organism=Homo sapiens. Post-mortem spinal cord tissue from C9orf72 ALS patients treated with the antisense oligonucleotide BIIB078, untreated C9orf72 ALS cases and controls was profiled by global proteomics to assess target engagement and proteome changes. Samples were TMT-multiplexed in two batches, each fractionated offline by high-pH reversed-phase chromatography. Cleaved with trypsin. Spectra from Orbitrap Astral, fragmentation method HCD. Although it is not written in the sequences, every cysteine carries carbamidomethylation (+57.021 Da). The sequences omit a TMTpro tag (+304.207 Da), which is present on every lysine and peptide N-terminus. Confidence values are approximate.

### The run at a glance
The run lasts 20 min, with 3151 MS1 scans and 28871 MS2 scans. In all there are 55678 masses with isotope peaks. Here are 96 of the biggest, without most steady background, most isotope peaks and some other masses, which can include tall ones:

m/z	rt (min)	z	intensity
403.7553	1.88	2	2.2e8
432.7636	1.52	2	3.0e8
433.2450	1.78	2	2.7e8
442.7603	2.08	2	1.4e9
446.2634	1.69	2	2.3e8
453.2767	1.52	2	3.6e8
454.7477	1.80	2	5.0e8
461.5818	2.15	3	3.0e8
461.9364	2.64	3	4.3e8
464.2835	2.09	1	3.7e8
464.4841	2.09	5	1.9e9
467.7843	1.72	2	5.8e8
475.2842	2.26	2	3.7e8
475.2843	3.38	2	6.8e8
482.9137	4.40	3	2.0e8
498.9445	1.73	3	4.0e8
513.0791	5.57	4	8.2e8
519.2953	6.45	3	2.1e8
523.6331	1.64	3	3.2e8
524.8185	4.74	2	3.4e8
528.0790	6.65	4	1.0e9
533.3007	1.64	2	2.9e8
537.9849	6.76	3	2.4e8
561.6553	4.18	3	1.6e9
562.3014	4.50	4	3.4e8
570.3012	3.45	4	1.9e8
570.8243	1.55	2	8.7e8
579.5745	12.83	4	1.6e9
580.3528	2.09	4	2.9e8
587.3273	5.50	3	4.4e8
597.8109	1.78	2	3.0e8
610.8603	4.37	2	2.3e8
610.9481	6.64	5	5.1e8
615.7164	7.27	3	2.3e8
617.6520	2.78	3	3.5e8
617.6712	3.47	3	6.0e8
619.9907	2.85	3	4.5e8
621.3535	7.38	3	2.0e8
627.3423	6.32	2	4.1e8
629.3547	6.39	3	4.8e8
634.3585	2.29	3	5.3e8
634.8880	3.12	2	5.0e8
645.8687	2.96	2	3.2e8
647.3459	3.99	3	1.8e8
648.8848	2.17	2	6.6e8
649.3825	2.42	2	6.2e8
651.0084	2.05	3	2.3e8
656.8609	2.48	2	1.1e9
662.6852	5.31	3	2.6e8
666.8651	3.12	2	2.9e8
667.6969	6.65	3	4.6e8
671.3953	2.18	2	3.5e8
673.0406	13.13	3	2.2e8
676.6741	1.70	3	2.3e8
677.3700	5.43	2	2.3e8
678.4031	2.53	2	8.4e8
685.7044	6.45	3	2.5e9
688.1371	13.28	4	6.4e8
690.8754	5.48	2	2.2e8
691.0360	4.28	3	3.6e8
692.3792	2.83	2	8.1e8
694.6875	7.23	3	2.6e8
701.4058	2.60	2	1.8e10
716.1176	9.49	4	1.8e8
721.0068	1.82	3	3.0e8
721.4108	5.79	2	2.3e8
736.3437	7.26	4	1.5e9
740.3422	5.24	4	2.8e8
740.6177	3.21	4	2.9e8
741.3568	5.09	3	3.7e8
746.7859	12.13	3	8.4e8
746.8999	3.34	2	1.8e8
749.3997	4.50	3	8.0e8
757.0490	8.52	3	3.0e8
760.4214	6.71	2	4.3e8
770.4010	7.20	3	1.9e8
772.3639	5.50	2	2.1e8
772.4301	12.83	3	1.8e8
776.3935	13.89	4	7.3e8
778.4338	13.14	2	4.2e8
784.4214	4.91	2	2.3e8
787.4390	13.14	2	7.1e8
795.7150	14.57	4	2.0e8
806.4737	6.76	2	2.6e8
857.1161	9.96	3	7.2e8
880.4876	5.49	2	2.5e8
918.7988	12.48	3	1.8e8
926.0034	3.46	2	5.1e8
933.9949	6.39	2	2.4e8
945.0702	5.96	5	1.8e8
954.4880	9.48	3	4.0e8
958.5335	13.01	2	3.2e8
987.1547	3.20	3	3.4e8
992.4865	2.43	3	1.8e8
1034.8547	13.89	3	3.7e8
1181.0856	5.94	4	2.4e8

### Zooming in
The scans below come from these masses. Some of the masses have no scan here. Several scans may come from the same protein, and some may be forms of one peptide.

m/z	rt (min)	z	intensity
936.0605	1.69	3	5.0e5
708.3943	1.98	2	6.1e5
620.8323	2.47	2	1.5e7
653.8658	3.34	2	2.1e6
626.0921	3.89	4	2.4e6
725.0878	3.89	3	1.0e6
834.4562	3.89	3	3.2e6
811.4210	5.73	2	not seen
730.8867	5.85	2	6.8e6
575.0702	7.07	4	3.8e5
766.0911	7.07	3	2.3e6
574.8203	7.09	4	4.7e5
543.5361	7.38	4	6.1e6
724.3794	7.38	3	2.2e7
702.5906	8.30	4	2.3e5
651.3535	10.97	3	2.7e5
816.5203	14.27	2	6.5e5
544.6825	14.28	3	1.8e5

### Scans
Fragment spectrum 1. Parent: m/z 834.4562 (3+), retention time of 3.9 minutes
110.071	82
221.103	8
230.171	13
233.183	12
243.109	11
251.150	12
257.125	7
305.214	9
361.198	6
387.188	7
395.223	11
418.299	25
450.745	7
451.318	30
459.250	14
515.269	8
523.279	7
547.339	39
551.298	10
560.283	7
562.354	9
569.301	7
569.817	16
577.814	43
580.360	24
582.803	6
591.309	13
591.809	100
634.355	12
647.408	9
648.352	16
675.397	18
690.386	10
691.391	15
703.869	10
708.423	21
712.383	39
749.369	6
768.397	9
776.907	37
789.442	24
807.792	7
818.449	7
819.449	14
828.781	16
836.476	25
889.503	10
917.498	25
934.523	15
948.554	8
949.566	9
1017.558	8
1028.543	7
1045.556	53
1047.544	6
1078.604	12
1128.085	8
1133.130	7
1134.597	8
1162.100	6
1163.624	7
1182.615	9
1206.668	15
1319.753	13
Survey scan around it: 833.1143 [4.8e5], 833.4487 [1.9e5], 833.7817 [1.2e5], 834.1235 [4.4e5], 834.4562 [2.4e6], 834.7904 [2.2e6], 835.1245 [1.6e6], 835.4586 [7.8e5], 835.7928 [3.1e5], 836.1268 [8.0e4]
ID: LEQNQQHLQELQQEK
Match confidence: 99%
Could also be: none in contention
Protein: Lys-63-specific deubiquitinase BRCC36 (BRCC3, P46736)
Explained peaks:
110.07,imm. H
243.11,QN internal
251.15,HL internal
257.13,QQ internal
305.21,tag ion
418.30,b(1)
451.32,y(1)
547.34,b(2)
562.35,y(2)-H2O
580.36,y(2)
582.80,b(7)-H2O²⁺
591.81,b(7)²⁺
647.41,a(3)
648.35,b(8)²⁺
675.40,b(3)
691.39,y(3)-NH3
703.87,b(9)-NH3²⁺
708.42,y(3)
712.38,b(9)²⁺
768.40,b(10)-NH3²⁺
776.91,b(10)²⁺
789.44,b(4)
819.45,y(4)-NH3
828.78,precursor-NH3³⁺
836.48,y(4)
889.50,a(5)
917.50,b(5)
949.57,y(5)
1017.56,a(6)
1045.56,b(6)
1078.60,y(6)
1182.62,b(7)
1206.67,y(7)
1319.75,y(8)

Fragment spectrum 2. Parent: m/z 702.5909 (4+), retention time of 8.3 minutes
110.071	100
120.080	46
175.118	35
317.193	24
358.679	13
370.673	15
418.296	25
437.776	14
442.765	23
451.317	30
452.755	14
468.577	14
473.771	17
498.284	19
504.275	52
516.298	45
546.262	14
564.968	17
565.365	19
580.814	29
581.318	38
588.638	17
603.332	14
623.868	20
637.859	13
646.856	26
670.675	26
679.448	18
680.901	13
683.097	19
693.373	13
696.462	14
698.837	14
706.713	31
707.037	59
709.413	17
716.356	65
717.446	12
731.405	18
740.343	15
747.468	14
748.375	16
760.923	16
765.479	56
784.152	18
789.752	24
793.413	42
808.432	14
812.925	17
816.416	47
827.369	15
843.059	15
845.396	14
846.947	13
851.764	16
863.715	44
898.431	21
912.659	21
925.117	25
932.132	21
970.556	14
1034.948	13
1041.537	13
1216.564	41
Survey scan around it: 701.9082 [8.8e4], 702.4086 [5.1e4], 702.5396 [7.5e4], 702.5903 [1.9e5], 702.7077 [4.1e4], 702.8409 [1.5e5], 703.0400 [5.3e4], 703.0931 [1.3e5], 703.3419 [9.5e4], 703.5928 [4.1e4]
ID: RLDAWEEAQVEFMASHGNDAAR
Match confidence: 50%
Could also be: none in contention
Protein: Arf-GAP with dual PH domain-containing protein 1 (ADAP1, O75689), if the peptide is right
Explained peaks:
110.07,imm. H
120.08,imm. F
175.12,y(1)
317.19,y(3)
370.67,y(7)²⁺
473.77,b(5)²⁺
546.26,y(5)
740.34,y(7)
816.42,b(11)²⁺
827.37,y(8)

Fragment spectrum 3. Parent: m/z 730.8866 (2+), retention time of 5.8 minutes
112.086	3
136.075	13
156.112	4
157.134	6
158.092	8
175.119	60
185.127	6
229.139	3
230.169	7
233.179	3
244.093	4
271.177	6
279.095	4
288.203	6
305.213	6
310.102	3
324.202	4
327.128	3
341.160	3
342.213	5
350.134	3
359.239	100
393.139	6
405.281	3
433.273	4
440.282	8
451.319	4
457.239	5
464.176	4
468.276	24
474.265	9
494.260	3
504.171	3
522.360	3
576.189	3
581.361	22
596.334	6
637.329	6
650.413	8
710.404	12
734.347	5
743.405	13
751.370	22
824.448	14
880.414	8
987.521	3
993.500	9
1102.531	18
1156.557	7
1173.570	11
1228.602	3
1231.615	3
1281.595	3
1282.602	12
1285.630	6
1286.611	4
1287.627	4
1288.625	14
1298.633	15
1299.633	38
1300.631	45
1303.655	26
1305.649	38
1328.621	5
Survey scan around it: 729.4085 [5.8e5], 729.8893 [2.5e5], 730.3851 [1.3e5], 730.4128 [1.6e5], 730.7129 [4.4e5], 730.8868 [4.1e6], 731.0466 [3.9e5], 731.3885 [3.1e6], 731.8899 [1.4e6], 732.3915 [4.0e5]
ID: YLENYDAIR
Match confidence: 99%
Could also be: none in contention
Protein: Ubiquitin carboxyl-terminal hydrolase isozyme L3 (UCHL3, P15374)
Explained peaks:
112.09,imm. R-NH3
136.08,imm. Y
157.13,AI-CO internal
158.09,y(1)-NH3
175.12,y(1)
185.13,AI internal
244.09,EN internal
271.18,y(2)-NH3
279.10,YD internal
288.20,y(2)
305.21,tag ion
342.21,y(3)-NH3
350.13,YDA internal
359.24,y(3)
393.14,NYD internal
440.28,a(1)
457.24,y(4)-NH3
464.18,NYDA internal
468.28,b(1)
474.27,y(4)
581.36,b(2)
637.33,y(5)
710.40,b(3)
734.35,y(6)-NH3
751.37,y(6)
824.45,b(4)
880.41,y(7)
987.52,b(5)
993.50,y(8)
1102.53,b(6)
1156.56,b(7)-NH3
1173.57,b(7)

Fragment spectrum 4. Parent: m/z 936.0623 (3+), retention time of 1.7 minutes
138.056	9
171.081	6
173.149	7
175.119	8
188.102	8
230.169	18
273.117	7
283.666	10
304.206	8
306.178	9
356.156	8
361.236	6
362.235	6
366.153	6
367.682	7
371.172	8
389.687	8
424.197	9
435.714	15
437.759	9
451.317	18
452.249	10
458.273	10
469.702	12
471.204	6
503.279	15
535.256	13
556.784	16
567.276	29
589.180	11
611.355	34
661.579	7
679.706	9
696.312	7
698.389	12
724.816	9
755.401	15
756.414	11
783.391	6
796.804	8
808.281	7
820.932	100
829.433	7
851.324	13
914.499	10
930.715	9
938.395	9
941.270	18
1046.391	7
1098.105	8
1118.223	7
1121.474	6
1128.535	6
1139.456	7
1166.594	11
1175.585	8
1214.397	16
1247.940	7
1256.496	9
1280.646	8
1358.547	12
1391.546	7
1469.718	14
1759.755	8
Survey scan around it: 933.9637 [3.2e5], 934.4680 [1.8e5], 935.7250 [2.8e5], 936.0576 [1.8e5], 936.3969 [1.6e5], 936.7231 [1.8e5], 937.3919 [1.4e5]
ID: M(+15.99)DPNCSCATGGSCTCAGSCK picked at isotope +1
Match confidence: 98%
Could also be: none in contention
Protein: Metallothionein-1E (MT1E, P04732)
Explained peaks:
306.18,y(2)²⁺
451.32,y(1)
452.25,b(1)
503.28,b(2)-CH4SO
535.26,y(7)-H2O²⁺
567.28,b(2)
611.36,y(2)
696.31,y(10)²⁺
698.39,y(3)
724.82,y(11)²⁺
755.40,y(4)
938.40,b(5)
1256.50,b(8)

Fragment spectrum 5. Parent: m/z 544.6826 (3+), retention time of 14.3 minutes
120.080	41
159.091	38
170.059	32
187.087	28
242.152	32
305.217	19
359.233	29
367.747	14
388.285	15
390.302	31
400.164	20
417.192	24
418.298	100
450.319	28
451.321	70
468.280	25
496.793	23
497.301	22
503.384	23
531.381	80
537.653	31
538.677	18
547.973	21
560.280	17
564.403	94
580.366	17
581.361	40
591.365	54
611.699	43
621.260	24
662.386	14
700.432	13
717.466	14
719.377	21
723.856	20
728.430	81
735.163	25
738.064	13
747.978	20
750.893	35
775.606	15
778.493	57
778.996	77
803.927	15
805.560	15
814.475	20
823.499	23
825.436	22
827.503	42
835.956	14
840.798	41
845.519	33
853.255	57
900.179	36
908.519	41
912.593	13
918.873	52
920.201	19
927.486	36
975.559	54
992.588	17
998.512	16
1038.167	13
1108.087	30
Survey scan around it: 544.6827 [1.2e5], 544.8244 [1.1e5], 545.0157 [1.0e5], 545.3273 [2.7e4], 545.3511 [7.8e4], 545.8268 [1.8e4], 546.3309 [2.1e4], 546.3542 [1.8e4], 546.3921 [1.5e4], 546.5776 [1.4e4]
ID: YLFVLQLK
Match confidence: 98%
Could also be: none in contention
Protein: Band 4.1-like protein 5 (EPB41L5, Q9HCM4)
Explained peaks:
120.08,imm. F
305.22,tag ion
451.32,y(1)
468.28,b(1)
538.68,precursor-H2O³⁺
564.40,y(2)
581.36,b(2)
700.43,a(3)
728.43,b(3)
805.56,y(4)
827.50,b(4)

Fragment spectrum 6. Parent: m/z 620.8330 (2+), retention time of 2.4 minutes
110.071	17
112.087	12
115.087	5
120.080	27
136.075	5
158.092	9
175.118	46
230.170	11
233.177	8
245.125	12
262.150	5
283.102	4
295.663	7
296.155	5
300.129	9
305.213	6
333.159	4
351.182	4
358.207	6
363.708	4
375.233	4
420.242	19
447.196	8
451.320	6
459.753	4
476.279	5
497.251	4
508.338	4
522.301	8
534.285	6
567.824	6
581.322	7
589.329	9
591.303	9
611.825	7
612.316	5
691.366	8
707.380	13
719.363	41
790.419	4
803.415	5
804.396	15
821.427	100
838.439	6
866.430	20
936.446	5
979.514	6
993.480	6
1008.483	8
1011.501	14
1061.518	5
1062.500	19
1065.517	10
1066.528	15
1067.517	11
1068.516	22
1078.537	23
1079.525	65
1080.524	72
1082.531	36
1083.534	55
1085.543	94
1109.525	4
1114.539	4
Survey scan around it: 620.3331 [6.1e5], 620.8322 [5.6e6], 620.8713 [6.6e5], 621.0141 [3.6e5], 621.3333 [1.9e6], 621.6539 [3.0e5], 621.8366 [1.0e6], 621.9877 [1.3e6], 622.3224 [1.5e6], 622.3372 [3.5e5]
ID: DNGQFLSR
Match confidence: 99%
Could also be: none in contention
Protein: Arf-GAP with dual PH domain-containing protein 1 (ADAP1, O75689)
Explained peaks:
112.09,imm. R-NH3
120.08,imm. F
158.09,y(1)-NH3
175.12,y(1)
245.13,y(2)-NH3
262.15,y(2)
300.13,NGQ internal
305.21,tag ion
358.21,y(3)-NH3
375.23,y(3)
420.24,b(1)
447.20,NGQF internal
522.30,y(4)
534.29,b(2)
591.30,b(3)
611.83,precursor-H2O²⁺
612.32,precursor-NH3²⁺
691.37,a(4)
707.38,y(6)
719.36,b(4)
803.42,y(7)-H2O
804.40,y(7)-NH3
821.43,y(7)
838.44,a(5)
866.43,b(5)
979.51,b(6)

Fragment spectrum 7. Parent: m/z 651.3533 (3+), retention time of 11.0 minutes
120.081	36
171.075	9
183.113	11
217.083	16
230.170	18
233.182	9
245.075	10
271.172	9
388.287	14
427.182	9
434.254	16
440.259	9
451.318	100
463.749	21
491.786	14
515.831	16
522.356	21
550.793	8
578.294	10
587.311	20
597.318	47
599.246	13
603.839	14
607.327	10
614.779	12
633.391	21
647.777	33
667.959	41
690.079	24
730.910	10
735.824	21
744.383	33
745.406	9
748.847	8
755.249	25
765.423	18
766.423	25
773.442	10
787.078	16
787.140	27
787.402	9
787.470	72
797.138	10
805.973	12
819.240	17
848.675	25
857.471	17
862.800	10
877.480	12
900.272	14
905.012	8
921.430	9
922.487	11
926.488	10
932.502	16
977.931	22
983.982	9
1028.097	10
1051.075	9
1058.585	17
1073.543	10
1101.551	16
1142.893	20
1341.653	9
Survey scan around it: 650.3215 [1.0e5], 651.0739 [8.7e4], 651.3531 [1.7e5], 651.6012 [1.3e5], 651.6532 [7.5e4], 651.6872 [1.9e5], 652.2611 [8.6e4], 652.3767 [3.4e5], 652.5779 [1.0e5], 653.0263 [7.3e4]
ID: EYFLSEIDEAK
Match confidence: 99%
Could also be: none in contention
Protein: Kelch-like protein 41 (KLHL41, O60662)
Explained peaks:
120.08,imm. F
434.25,b(1)
440.26,y(5)²⁺
451.32,y(1)
522.36,y(2)
597.32,b(2)
633.39,y(3)-H2O
744.38,b(3)
766.42,y(4)
857.47,b(4)
926.49,b(5)-H2O
1073.54,b(6)

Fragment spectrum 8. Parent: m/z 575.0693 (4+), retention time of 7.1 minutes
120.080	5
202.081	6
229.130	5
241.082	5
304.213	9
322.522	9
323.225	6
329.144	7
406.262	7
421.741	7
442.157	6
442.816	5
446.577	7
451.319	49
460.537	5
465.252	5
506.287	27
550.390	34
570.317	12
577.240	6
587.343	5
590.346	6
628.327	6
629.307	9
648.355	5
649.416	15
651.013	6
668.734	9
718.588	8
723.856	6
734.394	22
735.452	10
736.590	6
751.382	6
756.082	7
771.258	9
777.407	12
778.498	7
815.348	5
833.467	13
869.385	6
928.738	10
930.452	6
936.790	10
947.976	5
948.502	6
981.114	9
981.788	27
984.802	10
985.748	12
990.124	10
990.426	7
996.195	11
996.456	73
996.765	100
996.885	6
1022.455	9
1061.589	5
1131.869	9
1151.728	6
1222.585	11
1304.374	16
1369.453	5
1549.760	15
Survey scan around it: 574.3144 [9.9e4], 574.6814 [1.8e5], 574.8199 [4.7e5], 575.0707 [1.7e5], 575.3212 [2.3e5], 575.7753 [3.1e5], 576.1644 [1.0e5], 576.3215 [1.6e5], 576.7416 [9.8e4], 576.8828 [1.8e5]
ID: SNIDVNINSQEEVVK picked at isotope +1
Match confidence: 70%
Could also be: SNIDVN(+0.98)INSQEEVVK (confidence 15%)
The 1 Da shift has two readings: isotope or deamidation.
Protein: Band 4.1-like protein 5 (EPB41L5, Q9HCM4)
Explained peaks (best match):
329.14,DVN internal
451.32,y(1)
506.29,b(2)
550.39,y(2)
570.32,precursor-H2O⁴⁺
734.39,b(4)
778.50,y(4)
833.47,b(5)

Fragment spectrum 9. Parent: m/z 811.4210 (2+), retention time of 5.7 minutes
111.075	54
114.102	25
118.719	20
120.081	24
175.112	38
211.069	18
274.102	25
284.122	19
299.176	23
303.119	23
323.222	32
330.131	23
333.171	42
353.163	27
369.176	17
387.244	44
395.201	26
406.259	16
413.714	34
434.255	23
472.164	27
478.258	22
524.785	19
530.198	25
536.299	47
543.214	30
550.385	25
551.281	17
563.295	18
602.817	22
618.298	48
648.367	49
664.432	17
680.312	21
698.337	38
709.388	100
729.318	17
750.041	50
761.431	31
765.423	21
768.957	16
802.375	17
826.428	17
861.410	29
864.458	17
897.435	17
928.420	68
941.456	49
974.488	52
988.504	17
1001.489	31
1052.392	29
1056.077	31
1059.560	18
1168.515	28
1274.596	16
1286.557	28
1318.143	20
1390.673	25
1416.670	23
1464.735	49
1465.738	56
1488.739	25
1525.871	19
ID: EVDLYTGYTTR
Match confidence: 90%
Could also be: none in contention
Protein: cAMP and cAMP-inhibited cGMP 3',5'-cyclic phosphodiesterase 10A (PDE10A, Q9Y233)
Explained peaks:
406.26,a(1)
434.26,b(1)
698.34,y(6)
761.43,b(4)
861.41,y(7)
974.49,y(8)

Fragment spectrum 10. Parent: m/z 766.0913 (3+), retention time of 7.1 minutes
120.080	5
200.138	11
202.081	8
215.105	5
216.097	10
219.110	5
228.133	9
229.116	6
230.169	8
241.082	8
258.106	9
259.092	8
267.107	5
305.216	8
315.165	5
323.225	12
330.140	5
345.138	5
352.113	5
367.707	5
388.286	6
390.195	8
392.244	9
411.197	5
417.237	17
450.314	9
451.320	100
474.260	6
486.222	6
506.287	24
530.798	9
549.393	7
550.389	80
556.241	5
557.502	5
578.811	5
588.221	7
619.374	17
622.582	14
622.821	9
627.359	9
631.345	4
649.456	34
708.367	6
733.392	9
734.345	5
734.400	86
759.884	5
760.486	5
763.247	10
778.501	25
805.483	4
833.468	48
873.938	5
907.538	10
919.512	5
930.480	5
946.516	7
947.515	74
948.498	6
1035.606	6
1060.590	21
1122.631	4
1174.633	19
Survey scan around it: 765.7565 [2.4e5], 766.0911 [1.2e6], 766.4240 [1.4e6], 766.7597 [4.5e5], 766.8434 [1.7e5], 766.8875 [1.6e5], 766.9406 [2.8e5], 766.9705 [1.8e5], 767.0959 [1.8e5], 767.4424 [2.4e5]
ID: SNIDVNINSQEEVVK
Match confidence: 99%
Could also be: none in contention
Protein: Band 4.1-like protein 5 (EPB41L5, Q9HCM4)
Explained peaks:
200.14,NI-CO internal
202.08,NS internal
215.11,DV internal
216.10,SQ internal
228.13,NI internal
229.12,ID internal
241.08,EE-H2O internal
258.11,QE internal
259.09,EE internal
305.22,tag ion
315.17,INS internal
330.14,NSQ internal
345.14,SQE internal
392.24,b(1)
451.32,y(1)
486.22,QEEV internal
506.29,b(2)
550.39,y(2)
619.37,b(3)
649.46,y(3)
734.40,b(4)
760.49,y(4)-H2O
778.50,y(4)
833.47,b(5)
907.54,y(5)
919.51,a(6)
930.48,b(6)-NH3
947.52,b(6)
1035.61,y(6)
1060.59,b(7)
1122.63,y(7)
1174.63,b(8)

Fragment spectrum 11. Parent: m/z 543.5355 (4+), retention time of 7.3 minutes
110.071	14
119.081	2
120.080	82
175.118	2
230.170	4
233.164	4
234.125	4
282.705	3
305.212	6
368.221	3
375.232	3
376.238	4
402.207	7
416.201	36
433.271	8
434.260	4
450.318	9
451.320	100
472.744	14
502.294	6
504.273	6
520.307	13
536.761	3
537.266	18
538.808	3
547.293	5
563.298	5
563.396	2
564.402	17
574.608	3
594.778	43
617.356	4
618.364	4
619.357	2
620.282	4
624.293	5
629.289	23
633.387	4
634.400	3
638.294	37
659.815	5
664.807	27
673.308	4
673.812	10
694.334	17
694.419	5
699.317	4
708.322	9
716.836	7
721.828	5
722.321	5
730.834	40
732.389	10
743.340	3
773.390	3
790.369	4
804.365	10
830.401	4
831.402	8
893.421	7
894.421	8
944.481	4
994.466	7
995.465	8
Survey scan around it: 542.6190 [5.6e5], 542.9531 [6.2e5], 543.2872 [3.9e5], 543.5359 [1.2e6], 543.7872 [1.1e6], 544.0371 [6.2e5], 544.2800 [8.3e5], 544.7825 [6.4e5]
ID: EEMHLEDSANFIK
Match confidence: 99%
Could also be: none in contention
Protein: Sarcoplasmic/endoplasmic reticulum calcium ATPase 2 (ATP2A2, P16615)
Explained peaks:
110.07,imm. H
120.08,imm. F
282.71,y(2)²⁺
305.21,tag ion
416.20,b(4)²⁺
434.26,b(1)
451.32,y(1)
472.74,b(5)²⁺
537.27,b(6)²⁺
563.30,b(2)
564.40,y(2)
594.78,b(7)²⁺
629.29,b(8)-H2O²⁺
638.29,b(8)²⁺
664.81,b(9)-H2O²⁺
673.81,b(9)²⁺
694.33,b(3)
721.83,b(10)-H2O²⁺
722.32,b(10)-NH3²⁺
730.83,b(10)²⁺
804.37,b(11)²⁺
831.40,b(4)
944.48,b(5)

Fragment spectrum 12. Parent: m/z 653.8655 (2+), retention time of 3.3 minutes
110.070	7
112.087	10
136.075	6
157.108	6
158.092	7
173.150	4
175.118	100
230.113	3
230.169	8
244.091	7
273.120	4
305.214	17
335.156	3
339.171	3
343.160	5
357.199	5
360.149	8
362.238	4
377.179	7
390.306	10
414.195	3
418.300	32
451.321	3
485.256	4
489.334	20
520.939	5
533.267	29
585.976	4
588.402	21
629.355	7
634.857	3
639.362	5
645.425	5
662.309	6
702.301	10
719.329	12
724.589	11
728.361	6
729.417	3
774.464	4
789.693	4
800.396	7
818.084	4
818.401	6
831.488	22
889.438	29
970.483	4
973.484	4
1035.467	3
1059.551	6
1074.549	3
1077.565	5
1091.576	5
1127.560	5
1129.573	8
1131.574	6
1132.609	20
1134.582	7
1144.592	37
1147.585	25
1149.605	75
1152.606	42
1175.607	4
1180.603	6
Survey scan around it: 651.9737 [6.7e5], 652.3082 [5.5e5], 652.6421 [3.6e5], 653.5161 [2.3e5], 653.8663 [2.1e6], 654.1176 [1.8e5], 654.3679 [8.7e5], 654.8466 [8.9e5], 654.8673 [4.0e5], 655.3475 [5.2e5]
ID: IAVGEGVSDR
Match confidence: 99%
Could also be: none in contention
Protein: Synaptic vesicle membrane protein VAT-1 homolog (VAT1, Q99536)
Explained peaks:
112.09,imm. R-NH3
157.11,y(1)-H2O
158.09,y(1)-NH3
175.12,y(1)
244.09,GEG internal
273.12,y(2)-NH3
305.21,tag ion
343.16,VGEG internal
360.15,y(3)-NH3
377.18,y(3)
390.31,a(1)
418.30,b(1)
489.33,b(2)
533.27,y(5)
588.40,b(3)
645.43,b(4)
662.31,y(6)
702.30,y(7)-NH3
719.33,y(7)
774.46,b(5)
800.40,y(8)-H2O
818.40,y(8)
831.49,b(6)
889.44,y(9)
1132.61,b(9)

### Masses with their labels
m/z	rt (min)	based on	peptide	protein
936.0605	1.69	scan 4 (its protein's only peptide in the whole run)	M(+15.99)DPNCSCATGGSCTCAGSCK picked at isotope +1	MT1E (rests on one peptide)
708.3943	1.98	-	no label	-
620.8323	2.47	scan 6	DNGQFLSR	ADAP1
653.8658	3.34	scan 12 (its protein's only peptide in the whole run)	IAVGEGVSDR	VAT1 (rests on one peptide)
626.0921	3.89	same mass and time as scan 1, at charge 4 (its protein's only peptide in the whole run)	LEQNQQHLQELQQEK	BRCC3 (rests on one peptide)
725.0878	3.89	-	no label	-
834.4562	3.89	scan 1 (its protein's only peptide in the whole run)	LEQNQQHLQELQQEK	BRCC3 (rests on one peptide)
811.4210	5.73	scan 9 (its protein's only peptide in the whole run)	EVDLYTGYTTR	PDE10A (rests on one peptide)
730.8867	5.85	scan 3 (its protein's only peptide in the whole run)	YLENYDAIR	UCHL3 (rests on one peptide)
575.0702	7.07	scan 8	SNIDVNINSQEEVVK picked at isotope +1 (uncertain)	EPB41L5
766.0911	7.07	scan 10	SNIDVNINSQEEVVK	EPB41L5
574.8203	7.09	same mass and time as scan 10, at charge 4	SNIDVNINSQEEVVK	EPB41L5
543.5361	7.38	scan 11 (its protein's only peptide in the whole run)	EEMHLEDSANFIK	ATP2A2 (rests on one peptide)
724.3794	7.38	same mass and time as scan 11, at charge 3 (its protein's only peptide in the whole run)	EEMHLEDSANFIK	ATP2A2 (rests on one peptide)
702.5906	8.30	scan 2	RLDAWEEAQVEFMASHGNDAAR (only a guess)	ADAP1, if the peptide is right
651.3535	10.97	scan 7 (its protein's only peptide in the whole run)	EYFLSEIDEAK	KLHL41 (rests on one peptide)
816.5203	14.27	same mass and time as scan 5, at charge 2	YLFVLQLK	EPB41L5
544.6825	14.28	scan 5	YLFVLQLK	EPB41L5

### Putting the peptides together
- Scans 5, 8 and 10: 2 peptides of Band 4.1-like protein 5 (EPB41L5, Q9HCM4). These scans cover residues 137-144 and 524-538 of its 733 residues.